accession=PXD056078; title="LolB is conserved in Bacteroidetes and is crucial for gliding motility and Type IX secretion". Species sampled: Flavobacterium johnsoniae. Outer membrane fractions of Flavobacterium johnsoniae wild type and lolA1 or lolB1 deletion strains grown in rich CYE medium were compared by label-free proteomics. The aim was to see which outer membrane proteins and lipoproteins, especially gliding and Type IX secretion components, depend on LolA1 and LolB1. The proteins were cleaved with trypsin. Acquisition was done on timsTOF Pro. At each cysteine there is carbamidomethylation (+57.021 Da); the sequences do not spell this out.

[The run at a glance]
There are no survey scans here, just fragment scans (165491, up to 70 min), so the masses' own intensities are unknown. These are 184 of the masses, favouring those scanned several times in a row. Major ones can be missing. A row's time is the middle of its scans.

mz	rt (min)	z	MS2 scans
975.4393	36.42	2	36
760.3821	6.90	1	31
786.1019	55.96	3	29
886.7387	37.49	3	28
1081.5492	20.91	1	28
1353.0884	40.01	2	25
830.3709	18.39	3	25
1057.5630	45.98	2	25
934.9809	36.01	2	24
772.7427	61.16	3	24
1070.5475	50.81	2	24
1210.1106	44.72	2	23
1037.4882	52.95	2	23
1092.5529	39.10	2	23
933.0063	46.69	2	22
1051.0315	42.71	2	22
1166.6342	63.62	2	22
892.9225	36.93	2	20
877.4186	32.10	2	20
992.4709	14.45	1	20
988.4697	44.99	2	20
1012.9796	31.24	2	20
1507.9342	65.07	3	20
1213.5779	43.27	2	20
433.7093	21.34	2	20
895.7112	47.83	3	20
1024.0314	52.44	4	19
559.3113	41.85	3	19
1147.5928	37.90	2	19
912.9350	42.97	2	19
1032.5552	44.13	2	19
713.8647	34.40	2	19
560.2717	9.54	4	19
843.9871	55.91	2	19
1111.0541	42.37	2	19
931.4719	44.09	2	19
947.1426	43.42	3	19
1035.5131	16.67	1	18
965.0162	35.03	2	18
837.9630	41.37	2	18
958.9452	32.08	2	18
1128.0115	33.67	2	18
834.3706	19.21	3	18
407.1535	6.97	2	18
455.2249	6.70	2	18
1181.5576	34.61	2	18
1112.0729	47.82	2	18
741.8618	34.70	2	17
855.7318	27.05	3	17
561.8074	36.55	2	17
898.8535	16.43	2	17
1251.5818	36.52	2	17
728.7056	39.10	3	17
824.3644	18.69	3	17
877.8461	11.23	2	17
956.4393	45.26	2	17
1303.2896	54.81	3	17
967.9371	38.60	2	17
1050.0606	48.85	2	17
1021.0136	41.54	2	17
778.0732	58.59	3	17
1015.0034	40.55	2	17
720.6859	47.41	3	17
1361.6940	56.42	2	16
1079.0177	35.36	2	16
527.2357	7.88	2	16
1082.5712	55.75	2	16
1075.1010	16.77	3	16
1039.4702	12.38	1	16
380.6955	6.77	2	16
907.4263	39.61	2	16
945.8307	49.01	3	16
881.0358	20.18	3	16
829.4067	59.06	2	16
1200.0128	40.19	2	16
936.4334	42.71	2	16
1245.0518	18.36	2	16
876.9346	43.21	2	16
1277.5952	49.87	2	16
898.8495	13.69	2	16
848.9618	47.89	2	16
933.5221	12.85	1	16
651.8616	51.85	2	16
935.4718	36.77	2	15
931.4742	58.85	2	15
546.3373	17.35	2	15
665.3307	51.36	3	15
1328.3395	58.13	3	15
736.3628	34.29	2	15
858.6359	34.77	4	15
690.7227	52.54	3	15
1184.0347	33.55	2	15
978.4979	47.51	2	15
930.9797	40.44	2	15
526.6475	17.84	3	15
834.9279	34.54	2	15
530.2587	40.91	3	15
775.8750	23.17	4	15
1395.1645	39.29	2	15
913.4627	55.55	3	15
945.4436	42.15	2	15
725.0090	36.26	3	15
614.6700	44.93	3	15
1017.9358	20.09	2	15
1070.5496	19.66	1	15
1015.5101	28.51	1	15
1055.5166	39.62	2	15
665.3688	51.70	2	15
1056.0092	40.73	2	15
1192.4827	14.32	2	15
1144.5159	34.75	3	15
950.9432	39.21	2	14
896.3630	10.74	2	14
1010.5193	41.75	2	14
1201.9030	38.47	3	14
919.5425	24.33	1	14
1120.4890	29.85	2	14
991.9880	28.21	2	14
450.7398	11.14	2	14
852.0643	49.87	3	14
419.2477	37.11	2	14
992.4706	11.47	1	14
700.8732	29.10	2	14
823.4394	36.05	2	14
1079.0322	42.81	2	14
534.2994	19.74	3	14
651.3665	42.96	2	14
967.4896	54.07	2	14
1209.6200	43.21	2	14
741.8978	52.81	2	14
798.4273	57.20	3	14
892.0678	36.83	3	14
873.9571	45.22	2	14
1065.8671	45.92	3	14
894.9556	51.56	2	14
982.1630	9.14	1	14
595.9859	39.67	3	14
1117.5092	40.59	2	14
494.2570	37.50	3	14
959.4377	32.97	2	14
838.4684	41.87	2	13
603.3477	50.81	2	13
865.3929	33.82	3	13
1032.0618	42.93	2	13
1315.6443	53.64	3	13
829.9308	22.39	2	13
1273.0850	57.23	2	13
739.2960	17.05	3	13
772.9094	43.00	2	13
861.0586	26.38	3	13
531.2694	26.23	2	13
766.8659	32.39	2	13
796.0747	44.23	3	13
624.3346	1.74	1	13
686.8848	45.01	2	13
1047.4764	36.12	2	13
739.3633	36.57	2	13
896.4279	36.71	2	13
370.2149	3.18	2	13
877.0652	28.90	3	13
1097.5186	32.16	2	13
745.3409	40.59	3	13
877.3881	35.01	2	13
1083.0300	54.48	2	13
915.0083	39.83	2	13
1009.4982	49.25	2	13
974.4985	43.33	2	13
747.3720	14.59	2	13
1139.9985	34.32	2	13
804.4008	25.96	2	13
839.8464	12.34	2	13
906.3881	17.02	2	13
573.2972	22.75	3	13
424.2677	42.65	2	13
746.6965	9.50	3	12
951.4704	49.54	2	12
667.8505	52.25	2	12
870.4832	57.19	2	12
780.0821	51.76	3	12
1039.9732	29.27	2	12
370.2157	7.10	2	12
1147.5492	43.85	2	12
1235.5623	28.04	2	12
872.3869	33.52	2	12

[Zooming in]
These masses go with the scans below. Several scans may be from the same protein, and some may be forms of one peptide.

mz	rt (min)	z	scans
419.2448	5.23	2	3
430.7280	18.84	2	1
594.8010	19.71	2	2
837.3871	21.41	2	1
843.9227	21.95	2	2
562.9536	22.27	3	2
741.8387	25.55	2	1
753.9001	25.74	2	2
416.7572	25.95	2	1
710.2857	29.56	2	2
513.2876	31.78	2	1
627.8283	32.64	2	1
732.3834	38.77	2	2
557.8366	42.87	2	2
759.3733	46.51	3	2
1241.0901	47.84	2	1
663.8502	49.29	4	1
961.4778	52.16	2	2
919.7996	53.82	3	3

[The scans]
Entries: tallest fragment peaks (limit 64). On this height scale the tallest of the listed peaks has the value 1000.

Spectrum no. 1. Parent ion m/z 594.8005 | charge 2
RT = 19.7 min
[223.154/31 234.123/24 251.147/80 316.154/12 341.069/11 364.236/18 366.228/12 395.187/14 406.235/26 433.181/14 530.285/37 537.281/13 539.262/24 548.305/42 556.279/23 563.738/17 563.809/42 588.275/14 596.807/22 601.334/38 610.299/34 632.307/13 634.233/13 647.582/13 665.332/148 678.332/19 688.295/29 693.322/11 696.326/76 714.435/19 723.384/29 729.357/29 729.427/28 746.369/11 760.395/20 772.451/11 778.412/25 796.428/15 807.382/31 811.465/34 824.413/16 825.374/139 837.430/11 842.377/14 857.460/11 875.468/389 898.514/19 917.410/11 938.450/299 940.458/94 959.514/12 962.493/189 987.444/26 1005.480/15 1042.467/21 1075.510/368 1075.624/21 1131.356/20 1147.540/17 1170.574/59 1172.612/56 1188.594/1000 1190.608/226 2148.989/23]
Call: LHIETTEMSK - confident
Peaks accounted for:
m/z 1188.594: parent
m/z 1075.510: y9
m/z 938.450: y8
m/z 825.374: y7
m/z 251.147: b2
m/z 696.326: y6
m/z 223.154: a2
m/z 1042.467: b9
m/z 364.236: b3
m/z 824.413: b7

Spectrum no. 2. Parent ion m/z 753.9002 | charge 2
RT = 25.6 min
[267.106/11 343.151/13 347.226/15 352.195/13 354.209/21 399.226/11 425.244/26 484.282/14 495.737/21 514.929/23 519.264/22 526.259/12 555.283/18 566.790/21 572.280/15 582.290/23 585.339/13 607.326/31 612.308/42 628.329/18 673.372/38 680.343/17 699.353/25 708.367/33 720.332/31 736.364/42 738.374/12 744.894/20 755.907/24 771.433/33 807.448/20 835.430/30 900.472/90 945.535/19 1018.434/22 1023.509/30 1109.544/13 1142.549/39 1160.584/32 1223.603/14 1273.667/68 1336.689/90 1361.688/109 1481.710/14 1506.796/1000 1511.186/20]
Call: GILDAHEVSTHISK - confident
Peaks accounted for:
m/z 1506.796: parent
m/z 1336.689: y12
m/z 900.472: y8
m/z 1273.667: b12
m/z 736.364: b7
m/z 612.308: y11^2
m/z 1142.549: b11-H2O
m/z 771.433: y7
m/z 708.367: a7
m/z 1160.584: b11
m/z 607.326: b6
m/z 1023.509: b10
m/z 835.430: b8
m/z 519.264: y9^2
m/z 744.894: parent-H2O^2
m/z 628.329: b12-H2O^2
m/z 347.226: y3
m/z 1223.603: y11
m/z 484.282: y4
m/z 585.339: y5
m/z 399.226: b4

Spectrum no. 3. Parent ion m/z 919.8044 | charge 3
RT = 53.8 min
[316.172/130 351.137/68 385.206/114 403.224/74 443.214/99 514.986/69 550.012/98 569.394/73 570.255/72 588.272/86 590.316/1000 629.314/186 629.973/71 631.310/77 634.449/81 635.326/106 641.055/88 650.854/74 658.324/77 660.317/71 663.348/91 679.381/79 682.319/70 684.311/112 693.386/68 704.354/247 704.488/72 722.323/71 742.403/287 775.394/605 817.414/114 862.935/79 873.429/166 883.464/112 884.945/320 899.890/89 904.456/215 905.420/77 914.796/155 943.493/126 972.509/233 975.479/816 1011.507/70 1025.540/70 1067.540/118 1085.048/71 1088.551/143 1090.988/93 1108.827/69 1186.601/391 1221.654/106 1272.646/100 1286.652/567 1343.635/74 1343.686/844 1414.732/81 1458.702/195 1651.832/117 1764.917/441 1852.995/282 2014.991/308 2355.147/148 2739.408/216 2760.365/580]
Call: TITSPEIMVDVLDGPTLAEANPSTASK - confident
Peaks accounted for:
m/z 590.316: y6
m/z 1343.686: y14
m/z 975.479: y10
m/z 775.394: y8
m/z 1286.652: y13
m/z 1764.917: b17-H2O
m/z 1186.601: b11
m/z 884.945: y18-NH3^2
m/z 742.403: b7
m/z 704.354: y7
m/z 972.509: b9
m/z 1458.702: y15
m/z 629.314: b6
m/z 873.429: b8
m/z 2355.147: y23
m/z 1088.551: y11
m/z 1651.832: b16-H2O
m/z 385.206: b4-H2O
m/z 635.326: y13-NH3^2
m/z 443.214: int(DVLD)
m/z 663.348: y14-H2O^2
m/z 1414.732: b13
m/z 403.224: b4

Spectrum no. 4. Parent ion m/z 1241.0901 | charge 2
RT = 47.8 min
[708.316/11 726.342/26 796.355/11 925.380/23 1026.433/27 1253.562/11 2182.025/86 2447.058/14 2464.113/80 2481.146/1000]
Call: NANPETVQNFINLTENCEFAR - fairly confident
Peaks accounted for:
m/z 2481.146: parent
m/z 2182.025: y18
m/z 1026.433: y8
m/z 726.342: b7
m/z 925.380: y7
m/z 1253.562: y10

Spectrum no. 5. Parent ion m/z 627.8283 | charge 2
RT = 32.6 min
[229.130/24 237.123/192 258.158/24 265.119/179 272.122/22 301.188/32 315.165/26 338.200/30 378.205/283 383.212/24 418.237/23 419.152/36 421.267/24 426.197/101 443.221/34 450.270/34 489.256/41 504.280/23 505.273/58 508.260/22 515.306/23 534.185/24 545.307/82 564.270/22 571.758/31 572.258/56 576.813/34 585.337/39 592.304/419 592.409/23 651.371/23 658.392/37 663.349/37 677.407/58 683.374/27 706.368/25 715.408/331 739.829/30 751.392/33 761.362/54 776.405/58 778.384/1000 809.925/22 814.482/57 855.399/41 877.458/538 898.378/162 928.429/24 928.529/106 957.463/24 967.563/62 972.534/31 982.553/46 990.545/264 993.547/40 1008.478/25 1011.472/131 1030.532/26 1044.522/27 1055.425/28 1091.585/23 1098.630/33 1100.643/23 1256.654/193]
Call: TYIVWSSTAAR - confident
Peaks accounted for:
m/z 778.384: y7
m/z 877.458: y8
m/z 592.304: y6
m/z 378.205: b3
m/z 990.545: y9
m/z 237.123: a2
m/z 265.119: b2
m/z 505.273: y5
m/z 761.362: y7-NH3
m/z 663.349: b5
m/z 972.534: y9-H2O
m/z 229.130: y2-NH3
m/z 418.237: y4

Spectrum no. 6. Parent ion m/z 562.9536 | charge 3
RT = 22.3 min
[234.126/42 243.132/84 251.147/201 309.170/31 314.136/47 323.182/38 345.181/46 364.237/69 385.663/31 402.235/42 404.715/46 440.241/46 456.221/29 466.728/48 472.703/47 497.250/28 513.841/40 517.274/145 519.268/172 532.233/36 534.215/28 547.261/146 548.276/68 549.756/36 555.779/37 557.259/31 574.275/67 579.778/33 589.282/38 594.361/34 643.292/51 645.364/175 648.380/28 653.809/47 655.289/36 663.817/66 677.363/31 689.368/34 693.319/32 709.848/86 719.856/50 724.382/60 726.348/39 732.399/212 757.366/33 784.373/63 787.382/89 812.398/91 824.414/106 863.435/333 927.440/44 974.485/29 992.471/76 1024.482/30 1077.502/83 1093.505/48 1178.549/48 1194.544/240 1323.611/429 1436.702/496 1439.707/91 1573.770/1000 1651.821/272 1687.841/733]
Compared with scan 1, the neutral mass is about 498.25 Da heavier. Shared peaks include scan 1's b2, b3 and b7. Moved by the same mass: scan 1's y7 to 1323.611 (y11 here), y8 to 1436.702 (y12 here), y9 to 1573.770 (y13 here).
Call: LHIETTEMSKDNIR - confident
Peaks accounted for:
m/z 1573.770: y13
m/z 1436.702: y12
m/z 1323.611: y11
m/z 863.435: y7
m/z 732.399: y6
m/z 251.147: b2
m/z 645.364: y5
m/z 547.261: y9^2
m/z 517.274: y4
m/z 824.414: b7
m/z 787.382: y13^2
m/z 709.848: y12-H2O^2
m/z 243.132: int(IE)
m/z 992.471: y8
m/z 364.237: b3
m/z 1093.505: y9
m/z 653.809: y11-NH3^2
m/z 323.182: y5^2
m/z 589.282: y10-NH3^2
m/z 677.363: b6-H2O
m/z 1024.482: b9-H2O
m/z 974.485: y8-H2O

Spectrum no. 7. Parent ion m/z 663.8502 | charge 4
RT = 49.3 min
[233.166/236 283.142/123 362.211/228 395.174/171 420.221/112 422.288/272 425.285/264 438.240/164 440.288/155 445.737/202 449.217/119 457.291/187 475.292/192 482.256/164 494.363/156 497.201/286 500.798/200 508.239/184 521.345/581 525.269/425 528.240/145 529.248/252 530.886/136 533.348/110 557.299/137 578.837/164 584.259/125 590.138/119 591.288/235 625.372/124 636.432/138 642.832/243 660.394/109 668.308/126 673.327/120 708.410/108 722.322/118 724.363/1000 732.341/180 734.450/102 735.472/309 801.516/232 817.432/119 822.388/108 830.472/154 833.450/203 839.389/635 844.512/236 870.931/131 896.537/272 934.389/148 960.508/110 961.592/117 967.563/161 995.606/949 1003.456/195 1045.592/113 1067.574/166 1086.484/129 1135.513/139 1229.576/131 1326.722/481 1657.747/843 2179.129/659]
Call: LFTLPKPVVPNALEMYDPVHDEK - fairly confident
Peaks accounted for:
m/z 724.363: y6
m/z 1657.747: y14
m/z 839.389: y7
m/z 521.345: int(PKPVV)
m/z 525.269: int(PNALE)
m/z 233.166: a2
m/z 362.211: b3
m/z 475.292: b4
m/z 440.288: int(TLPK)
m/z 528.240: y4
m/z 283.142: int(PNA)
m/z 449.217: int(DPVH)

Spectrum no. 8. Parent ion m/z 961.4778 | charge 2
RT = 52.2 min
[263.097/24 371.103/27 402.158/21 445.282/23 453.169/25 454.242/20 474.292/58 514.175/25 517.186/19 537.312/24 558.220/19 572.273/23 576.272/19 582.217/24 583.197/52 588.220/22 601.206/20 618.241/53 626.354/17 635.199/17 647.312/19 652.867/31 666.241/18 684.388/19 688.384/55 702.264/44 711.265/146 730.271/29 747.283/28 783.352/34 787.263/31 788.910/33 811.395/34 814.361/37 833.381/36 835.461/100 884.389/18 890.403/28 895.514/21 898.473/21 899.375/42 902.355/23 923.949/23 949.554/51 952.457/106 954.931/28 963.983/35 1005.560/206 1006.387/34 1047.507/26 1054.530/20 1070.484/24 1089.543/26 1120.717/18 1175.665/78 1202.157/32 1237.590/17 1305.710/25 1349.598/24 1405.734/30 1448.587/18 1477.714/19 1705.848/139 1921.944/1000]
Call: SEEGNTEGLGIFDVDVLK - confident
Peaks accounted for:
m/z 1921.944: parent
m/z 1005.560: y9
m/z 1705.848: y16
m/z 952.457: parent-H2O^2
m/z 835.461: y7
m/z 1175.665: y11
m/z 474.292: y4
m/z 688.384: y6
m/z 618.241: b6
m/z 899.375: b9-H2O
m/z 788.910: y15^2
m/z 652.867: y12^2
m/z 787.263: b8-NH3
m/z 1405.734: y13
m/z 747.283: b7
m/z 1070.484: b11-NH3
m/z 1349.598: b13
m/z 402.158: int(EGNT)
m/z 601.206: b6-NH3
m/z 517.186: b5

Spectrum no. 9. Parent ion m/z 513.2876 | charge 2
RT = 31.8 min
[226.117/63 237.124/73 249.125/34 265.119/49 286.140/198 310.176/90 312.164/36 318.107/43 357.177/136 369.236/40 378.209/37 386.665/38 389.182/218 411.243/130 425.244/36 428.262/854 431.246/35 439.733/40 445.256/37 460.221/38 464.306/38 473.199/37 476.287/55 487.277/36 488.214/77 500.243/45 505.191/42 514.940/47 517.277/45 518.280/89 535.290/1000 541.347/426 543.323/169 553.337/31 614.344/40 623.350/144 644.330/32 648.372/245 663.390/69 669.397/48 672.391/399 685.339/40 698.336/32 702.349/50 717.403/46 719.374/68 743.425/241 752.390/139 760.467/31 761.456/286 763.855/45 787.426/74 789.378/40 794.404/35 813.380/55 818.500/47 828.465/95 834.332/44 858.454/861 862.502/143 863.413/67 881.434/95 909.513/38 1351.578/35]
Call: YTIIPQYK - confident
Peaks accounted for:
m/z 535.290: y4
m/z 761.456: y6
m/z 648.372: y5
m/z 389.182: int(PQY)
m/z 862.502: y7
m/z 310.176: y2
m/z 237.124: a2
m/z 265.119: b2
m/z 517.277: y4-H2O

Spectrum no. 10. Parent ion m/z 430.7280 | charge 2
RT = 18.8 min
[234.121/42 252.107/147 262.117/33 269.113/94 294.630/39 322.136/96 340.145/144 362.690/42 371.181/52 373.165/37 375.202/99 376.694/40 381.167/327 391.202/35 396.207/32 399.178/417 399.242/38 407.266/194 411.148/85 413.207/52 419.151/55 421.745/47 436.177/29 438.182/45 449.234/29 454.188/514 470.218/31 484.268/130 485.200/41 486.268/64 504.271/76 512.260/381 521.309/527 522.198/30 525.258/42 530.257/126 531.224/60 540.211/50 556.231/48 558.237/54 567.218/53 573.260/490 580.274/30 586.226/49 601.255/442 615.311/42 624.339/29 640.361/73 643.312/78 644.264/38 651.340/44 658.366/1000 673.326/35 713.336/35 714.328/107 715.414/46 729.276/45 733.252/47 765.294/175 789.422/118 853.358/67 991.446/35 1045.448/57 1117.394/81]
Call: AMHNFLK - confident
Peaks accounted for:
m/z 658.366: y5
m/z 521.309: y4
m/z 454.188: b4
m/z 573.260: a5
m/z 601.255: b5
m/z 399.178: int(HNF)
m/z 512.260: int(HNFL)
m/z 407.266: y3
m/z 340.145: b3
m/z 375.202: int(NFL)
m/z 322.136: b3-H2O
m/z 262.117: int(NF)
m/z 436.177: b4-H2O

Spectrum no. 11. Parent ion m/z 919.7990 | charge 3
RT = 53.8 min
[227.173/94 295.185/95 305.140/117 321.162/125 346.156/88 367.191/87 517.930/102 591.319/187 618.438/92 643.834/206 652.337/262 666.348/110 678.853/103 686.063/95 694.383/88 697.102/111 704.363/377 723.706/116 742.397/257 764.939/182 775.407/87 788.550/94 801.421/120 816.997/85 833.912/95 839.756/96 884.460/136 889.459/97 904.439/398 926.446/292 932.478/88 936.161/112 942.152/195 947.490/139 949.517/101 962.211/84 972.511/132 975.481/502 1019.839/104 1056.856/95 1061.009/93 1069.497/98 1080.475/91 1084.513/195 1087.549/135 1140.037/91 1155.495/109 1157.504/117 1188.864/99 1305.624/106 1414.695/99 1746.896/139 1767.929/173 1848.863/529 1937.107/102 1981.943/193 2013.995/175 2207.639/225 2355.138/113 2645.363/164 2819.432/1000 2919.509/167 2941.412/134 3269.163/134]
Same precursor as scan 3 and at about the same time. Shared peaks include that scan's b7, b9, y7, y8, y10 and y23.
Call: TITSPEIMVDVLDGPTLAEANPSTASK - fairly confident
Peaks accounted for:
m/z 975.481: y10
m/z 904.439: y9
m/z 704.363: y7
m/z 742.397: b7
m/z 643.834: y13^2
m/z 1087.549: b10
m/z 972.511: b9
m/z 2355.138: y23
m/z 1414.695: b13
m/z 775.407: y8

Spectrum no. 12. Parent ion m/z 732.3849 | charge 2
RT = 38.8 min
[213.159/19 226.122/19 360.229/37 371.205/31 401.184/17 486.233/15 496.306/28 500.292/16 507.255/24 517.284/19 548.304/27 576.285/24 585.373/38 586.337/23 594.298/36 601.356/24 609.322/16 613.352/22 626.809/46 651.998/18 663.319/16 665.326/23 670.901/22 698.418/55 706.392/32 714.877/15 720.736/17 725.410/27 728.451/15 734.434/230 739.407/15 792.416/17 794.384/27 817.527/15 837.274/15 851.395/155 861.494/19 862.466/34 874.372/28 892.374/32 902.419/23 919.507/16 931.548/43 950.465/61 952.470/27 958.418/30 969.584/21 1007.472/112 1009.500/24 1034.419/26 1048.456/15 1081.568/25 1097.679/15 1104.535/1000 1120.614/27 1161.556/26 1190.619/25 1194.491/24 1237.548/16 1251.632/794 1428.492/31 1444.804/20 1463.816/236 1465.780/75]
Call: VIFPGVGEASSAMAK - confident
Peaks accounted for:
m/z 1104.535: y12
m/z 851.395: y9
m/z 1007.472: y11
m/z 950.465: y10
m/z 360.229: b3
m/z 594.298: y6
m/z 794.384: y8
m/z 576.285: y6-H2O
m/z 507.255: y5
m/z 665.326: y7
m/z 213.159: b2

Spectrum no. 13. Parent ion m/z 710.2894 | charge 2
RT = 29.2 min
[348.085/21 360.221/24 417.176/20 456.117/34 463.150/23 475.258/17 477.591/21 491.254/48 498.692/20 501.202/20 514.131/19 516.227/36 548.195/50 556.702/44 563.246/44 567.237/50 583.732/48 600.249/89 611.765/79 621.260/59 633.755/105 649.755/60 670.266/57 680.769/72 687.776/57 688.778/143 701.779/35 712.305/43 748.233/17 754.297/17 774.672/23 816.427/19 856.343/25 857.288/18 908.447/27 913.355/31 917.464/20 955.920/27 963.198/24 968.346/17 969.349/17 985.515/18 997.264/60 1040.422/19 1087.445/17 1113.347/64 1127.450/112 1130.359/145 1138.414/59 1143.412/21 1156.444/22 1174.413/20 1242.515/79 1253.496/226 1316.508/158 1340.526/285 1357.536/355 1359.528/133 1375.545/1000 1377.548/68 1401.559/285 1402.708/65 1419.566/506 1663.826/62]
Call: not identified

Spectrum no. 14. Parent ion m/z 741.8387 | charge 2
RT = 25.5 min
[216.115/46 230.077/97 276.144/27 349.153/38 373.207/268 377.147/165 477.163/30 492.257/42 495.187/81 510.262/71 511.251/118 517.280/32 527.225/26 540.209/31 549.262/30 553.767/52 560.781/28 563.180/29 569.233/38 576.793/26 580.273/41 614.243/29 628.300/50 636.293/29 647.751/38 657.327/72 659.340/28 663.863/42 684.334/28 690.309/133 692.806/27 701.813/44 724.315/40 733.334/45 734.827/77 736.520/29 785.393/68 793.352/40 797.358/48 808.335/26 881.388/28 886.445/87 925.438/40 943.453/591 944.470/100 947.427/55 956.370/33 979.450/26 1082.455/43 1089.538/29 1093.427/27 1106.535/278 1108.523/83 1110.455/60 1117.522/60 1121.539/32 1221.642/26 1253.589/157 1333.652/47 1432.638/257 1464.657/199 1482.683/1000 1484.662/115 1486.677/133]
Call: DNFYGTQFHPEK - confident
Peaks accounted for:
m/z 943.453: y8
m/z 1106.535: y9
m/z 373.207: y3
m/z 377.147: b3
m/z 1253.589: y10
m/z 230.077: b2
m/z 886.445: y7
m/z 657.327: y5
m/z 510.262: y4
m/z 785.393: y6
m/z 1110.455: b9
m/z 553.767: y9^2
m/z 733.334: parent-NH3^2
m/z 492.257: y4-H2O
m/z 925.438: y8-H2O
m/z 349.153: a3
m/z 956.370: b8-NH3
m/z 540.209: b4
m/z 684.334: y11^2
m/z 1093.427: b9-NH3
m/z 808.335: b7-H2O

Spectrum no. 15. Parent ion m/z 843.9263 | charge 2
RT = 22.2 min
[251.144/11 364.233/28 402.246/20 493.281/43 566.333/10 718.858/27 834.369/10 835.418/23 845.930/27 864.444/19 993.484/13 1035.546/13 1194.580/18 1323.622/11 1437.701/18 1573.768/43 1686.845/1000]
The same neutral mass as scan 6, at another charge and at about the same time. Recurring here: that scan's b3, y11 and y13.
Call: LHIETTEMSKDNIR - fairly confident
Peaks accounted for:
m/z 1686.845: parent
m/z 1573.768: y13
m/z 493.281: b4
m/z 364.233: b3
m/z 718.858: y12^2
m/z 835.418: parent-NH3^2
m/z 402.246: y3
m/z 1194.580: y10
m/z 1323.622: y11

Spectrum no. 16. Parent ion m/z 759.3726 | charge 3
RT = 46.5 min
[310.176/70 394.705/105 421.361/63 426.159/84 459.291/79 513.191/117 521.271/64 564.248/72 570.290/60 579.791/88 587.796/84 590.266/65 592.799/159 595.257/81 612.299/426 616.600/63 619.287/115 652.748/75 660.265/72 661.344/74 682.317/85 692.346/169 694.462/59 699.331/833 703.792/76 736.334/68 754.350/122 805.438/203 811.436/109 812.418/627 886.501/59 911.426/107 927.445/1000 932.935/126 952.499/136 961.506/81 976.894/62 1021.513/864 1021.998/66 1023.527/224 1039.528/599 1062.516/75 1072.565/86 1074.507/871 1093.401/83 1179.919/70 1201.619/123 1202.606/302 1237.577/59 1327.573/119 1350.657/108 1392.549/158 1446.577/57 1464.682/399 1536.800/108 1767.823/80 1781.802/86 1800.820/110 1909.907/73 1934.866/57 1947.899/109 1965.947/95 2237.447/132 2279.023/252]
Call: YAIKPMTFSYFDLSTNSYK - confident
Peaks accounted for:
m/z 927.445: y8
m/z 1074.507: y9
m/z 1021.513: y17^2
m/z 699.331: y6
m/z 812.418: y7
m/z 1039.528: b9
m/z 612.299: y5
m/z 1464.682: b12
m/z 1202.606: b10
m/z 805.438: b7
m/z 592.799: b10-H2O^2
m/z 952.499: b8
m/z 619.287: y10^2
m/z 1800.820: y15
m/z 394.705: b7-NH3^2
m/z 564.248: int(PMTFS)
m/z 310.176: y2
m/z 736.334: y12^2
m/z 1237.577: y10

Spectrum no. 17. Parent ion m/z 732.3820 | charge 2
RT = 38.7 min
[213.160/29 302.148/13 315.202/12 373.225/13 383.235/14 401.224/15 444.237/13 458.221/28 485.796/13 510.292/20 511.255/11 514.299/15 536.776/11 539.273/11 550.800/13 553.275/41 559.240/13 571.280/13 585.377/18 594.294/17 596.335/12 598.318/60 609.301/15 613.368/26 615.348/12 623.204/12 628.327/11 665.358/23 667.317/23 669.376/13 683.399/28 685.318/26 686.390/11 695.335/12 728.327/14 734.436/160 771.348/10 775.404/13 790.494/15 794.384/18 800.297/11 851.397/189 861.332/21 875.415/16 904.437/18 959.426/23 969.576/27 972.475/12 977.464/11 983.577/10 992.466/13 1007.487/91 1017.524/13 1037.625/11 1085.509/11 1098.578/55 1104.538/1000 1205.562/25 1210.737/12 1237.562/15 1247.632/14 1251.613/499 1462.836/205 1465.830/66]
The same precursor as scan 12 and at about the same time. The peaks in common include scan 12's b2, y6, y8, y9, y11 and y12.
Call: VIFPGVGEASSAMAK - confident
Peaks accounted for:
m/z 1104.538: y12
m/z 1251.613: y13
m/z 851.397: y9
m/z 1007.487: y11
m/z 213.160: b2
m/z 613.368: b6
m/z 585.377: a6
m/z 794.384: y8
m/z 594.294: y6
m/z 514.299: b5
m/z 511.255: int(PGVGEA)

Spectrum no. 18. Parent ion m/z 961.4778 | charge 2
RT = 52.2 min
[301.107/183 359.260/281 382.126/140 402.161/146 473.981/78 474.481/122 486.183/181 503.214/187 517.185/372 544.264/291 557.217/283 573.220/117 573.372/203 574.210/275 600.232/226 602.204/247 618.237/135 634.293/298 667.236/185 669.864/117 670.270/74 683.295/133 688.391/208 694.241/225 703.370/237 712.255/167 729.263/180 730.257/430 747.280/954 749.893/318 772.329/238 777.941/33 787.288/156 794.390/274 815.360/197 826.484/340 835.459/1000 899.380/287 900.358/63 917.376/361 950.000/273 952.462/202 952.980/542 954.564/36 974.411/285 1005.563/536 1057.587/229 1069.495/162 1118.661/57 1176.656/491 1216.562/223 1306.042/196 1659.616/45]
Same precursor as scan 8 and at about the same time. Recurring here: scan 8's b5, b6, b7, y6, y7 and y9.
Call: SEEGNTEGLGIFDVDVLK - confident
Peaks accounted for:
m/z 835.459: y7
m/z 747.280: b7
m/z 1005.563: y9
m/z 730.257: b7-NH3
m/z 517.185: b5
m/z 917.376: b9
m/z 899.380: b9-H2O
m/z 974.411: b10
m/z 359.260: y3
m/z 703.370: y13^2
m/z 600.232: b6-H2O
m/z 1216.562: b12-H2O
m/z 688.391: y6
m/z 573.372: y5
m/z 952.462: parent-H2O^2
m/z 729.263: b7-H2O
m/z 1069.495: b11-H2O
m/z 787.288: b8-NH3
m/z 402.161: int(EGNT)
m/z 618.237: b6
m/z 900.358: b9-NH3
m/z 1118.661: y10

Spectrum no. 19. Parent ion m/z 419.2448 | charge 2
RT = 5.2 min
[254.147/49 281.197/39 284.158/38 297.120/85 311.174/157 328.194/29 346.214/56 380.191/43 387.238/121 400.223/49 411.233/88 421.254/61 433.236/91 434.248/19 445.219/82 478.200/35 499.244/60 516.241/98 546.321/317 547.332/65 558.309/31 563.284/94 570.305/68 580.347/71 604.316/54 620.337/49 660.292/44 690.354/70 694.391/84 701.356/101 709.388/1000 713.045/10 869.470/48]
Call: KYLSQAK - confident
Peaks accounted for:
m/z 709.388: y6
m/z 546.321: y5
m/z 387.238: b3-H2O
m/z 433.236: y4
m/z 346.214: y3
m/z 620.337: b5
m/z 328.194: y3-H2O

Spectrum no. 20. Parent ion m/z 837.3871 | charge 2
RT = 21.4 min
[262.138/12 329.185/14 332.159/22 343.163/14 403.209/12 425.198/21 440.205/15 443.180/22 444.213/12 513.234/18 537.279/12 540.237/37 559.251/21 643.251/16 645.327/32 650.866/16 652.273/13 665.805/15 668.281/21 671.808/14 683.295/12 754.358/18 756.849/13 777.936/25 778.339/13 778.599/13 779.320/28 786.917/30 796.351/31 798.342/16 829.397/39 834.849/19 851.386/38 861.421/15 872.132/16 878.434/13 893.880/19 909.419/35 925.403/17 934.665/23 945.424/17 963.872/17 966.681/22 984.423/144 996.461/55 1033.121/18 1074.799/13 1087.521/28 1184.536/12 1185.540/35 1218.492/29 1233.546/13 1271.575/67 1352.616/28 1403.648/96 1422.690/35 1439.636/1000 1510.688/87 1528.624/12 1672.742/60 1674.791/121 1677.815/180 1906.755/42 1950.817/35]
Call: YAPASSTSIQQDYDK - confident
Peaks accounted for:
m/z 1510.688: y14
m/z 1271.575: y11
m/z 996.461: y8
m/z 540.237: y4
m/z 909.419: y7
m/z 796.351: y6
m/z 779.320: y6-NH3
m/z 332.159: b3
m/z 668.281: y5
m/z 559.251: b6-H2O
m/z 425.198: y3
m/z 671.808: y12^2
m/z 878.434: b9
m/z 778.339: y6-H2O
m/z 1184.536: y10
m/z 262.138: y2

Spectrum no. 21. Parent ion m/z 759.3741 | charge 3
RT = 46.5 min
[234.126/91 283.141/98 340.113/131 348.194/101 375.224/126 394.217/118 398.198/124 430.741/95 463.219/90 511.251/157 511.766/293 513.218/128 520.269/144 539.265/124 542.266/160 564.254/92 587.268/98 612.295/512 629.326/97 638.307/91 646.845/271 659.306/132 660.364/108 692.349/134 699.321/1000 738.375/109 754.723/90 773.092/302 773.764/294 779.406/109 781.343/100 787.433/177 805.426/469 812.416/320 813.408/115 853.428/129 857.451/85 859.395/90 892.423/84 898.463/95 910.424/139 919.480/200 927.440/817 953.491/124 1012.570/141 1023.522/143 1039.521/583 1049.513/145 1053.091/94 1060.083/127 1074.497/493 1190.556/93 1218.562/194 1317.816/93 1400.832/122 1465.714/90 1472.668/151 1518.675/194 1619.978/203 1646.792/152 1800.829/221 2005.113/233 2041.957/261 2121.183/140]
Same precursor as scan 16 and at about the same time. The peaks in common include scan 16's b7, b9, y5, y6, y7, y8, y9 and y15.
Call: YAIKPMTFSYFDLSTNSYK - confident
Peaks accounted for:
m/z 699.321: y6
m/z 927.440: y8
m/z 1039.521: b9
m/z 612.295: y5
m/z 1074.497: y9
m/z 805.426: b7
m/z 812.416: y7
m/z 2041.957: y17
m/z 1800.829: y15
m/z 511.251: y4
m/z 1646.792: b14-H2O
m/z 520.269: b9^2
m/z 910.424: y8-NH3
m/z 398.198: y7-NH3^2
m/z 394.217: b7-H2O^2
m/z 348.194: b3
m/z 463.219: int(FDLS)

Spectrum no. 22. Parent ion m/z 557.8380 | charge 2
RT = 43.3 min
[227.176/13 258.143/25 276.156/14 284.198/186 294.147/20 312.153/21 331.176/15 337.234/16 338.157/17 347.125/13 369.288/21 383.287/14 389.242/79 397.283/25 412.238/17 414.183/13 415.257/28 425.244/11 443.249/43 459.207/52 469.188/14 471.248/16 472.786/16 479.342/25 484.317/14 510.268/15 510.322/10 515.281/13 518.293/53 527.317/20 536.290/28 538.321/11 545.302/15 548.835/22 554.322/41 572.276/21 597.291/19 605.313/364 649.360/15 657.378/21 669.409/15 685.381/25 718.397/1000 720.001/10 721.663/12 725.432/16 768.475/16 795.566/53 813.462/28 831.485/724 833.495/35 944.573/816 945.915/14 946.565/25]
Call: AVLIISELEK - confident
Peaks accounted for:
m/z 718.397: y6
m/z 944.573: y8
m/z 831.485: y7
m/z 605.313: y5
m/z 284.198: b3
m/z 389.242: y3
m/z 459.207: int(SELE)
m/z 443.249: int(IISE)
m/z 813.462: y7-H2O
m/z 397.283: b4
m/z 258.143: y2-H2O
m/z 548.835: parent-H2O^2
m/z 369.288: a4
m/z 472.786: y8^2
m/z 276.156: y2
m/z 227.176: int(LI)

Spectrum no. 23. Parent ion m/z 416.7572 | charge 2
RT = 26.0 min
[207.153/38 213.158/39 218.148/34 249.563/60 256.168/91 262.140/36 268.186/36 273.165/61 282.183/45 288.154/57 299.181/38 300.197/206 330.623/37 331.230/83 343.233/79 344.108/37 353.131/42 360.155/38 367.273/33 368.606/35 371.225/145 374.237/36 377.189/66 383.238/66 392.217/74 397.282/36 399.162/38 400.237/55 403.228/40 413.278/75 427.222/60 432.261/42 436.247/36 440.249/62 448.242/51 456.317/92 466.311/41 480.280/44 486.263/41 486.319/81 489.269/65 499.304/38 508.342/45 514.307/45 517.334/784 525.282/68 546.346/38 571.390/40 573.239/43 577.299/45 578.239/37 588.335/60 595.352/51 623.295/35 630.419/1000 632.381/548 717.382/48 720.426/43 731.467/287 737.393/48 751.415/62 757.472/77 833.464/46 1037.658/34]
Call: TTLVSIAK - fairly confident
Peaks accounted for:
m/z 630.419: y6
m/z 517.334: y5
m/z 731.467: y7
m/z 331.230: y3
m/z 413.278: int(LVSI)
m/z 218.148: y2

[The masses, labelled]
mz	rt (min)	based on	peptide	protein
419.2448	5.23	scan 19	KYLSQAK	BatD-like protein (A5FM14)
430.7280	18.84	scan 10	AMHNFLK	BatD-like protein (A5FM14)
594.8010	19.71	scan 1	LHIETTEMSK	BatD-like protein (A5FM14)
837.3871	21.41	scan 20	YAPASSTSIQQDYDK	BatD-like protein (A5FM14)
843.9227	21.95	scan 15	LHIETTEMSKDNIR	BatD-like protein (A5FM14)
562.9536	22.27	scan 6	LHIETTEMSKDNIR	BatD-like protein (A5FM14)
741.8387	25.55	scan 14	DNFYGTQFHPEK	hisH
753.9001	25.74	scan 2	GILDAHEVSTHISK	Phosphohistidine phosphatase (A0A1M5IBK5)
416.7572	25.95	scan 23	TTLVSIAK	BatD-like protein (A5FM14)
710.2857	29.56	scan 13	no label	-
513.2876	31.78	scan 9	YTIIPQYK	BatD-like protein (A5FM14)
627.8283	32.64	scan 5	TYIVWSSTAAR	Phosphohistidine phosphatase (A0A1M5IBK5)
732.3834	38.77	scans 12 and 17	VIFPGVGEASSAMAK	hisH
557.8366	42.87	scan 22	AVLIISELEK	BatD-like protein (A5FM14)
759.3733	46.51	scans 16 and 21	YAIKPMTFSYFDLSTNSYK	BatD-like protein (A5FM14)
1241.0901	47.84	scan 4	NANPETVQNFINLTENCEFAR	BatD-like protein (A5FM14)
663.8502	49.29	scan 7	LFTLPKPVVPNALEMYDPVHDEK	BatD-like protein (A5FM14)
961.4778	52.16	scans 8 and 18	SEEGNTEGLGIFDVDVLK	hisH
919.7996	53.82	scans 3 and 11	TITSPEIMVDVLDGPTLAEANPSTASK	BatD-like protein (A5FM14)

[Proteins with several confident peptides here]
- Scans 1, 3, 4, 6, 7, 9, 10, 11, 15, 16, 19, 20, 21, 22 and 23: 12 peptides of BatD-like protein (Fjoh_0722, A5FM14). These scans cover residues 318-340, 356-363, 366-411, 427-434, 485-491, 507-513, 516-529 and 536-581 of its 584 residues.
- Scans 2 and 5: 2 peptides of Phosphohistidine phosphatase (SAMN05444388_1025, A0A1M5IBK5). These scans cover residues 29-42 and 47-57 of its 161 residues.
- Scans 8, 12, 14, 17 and 18: 3 peptides of Imidazole glycerol phosphate synthase subunit HisH (hisH, A5FFX8). These scans cover residues 42-56, 87-104 and 167-178 of its 193 residues.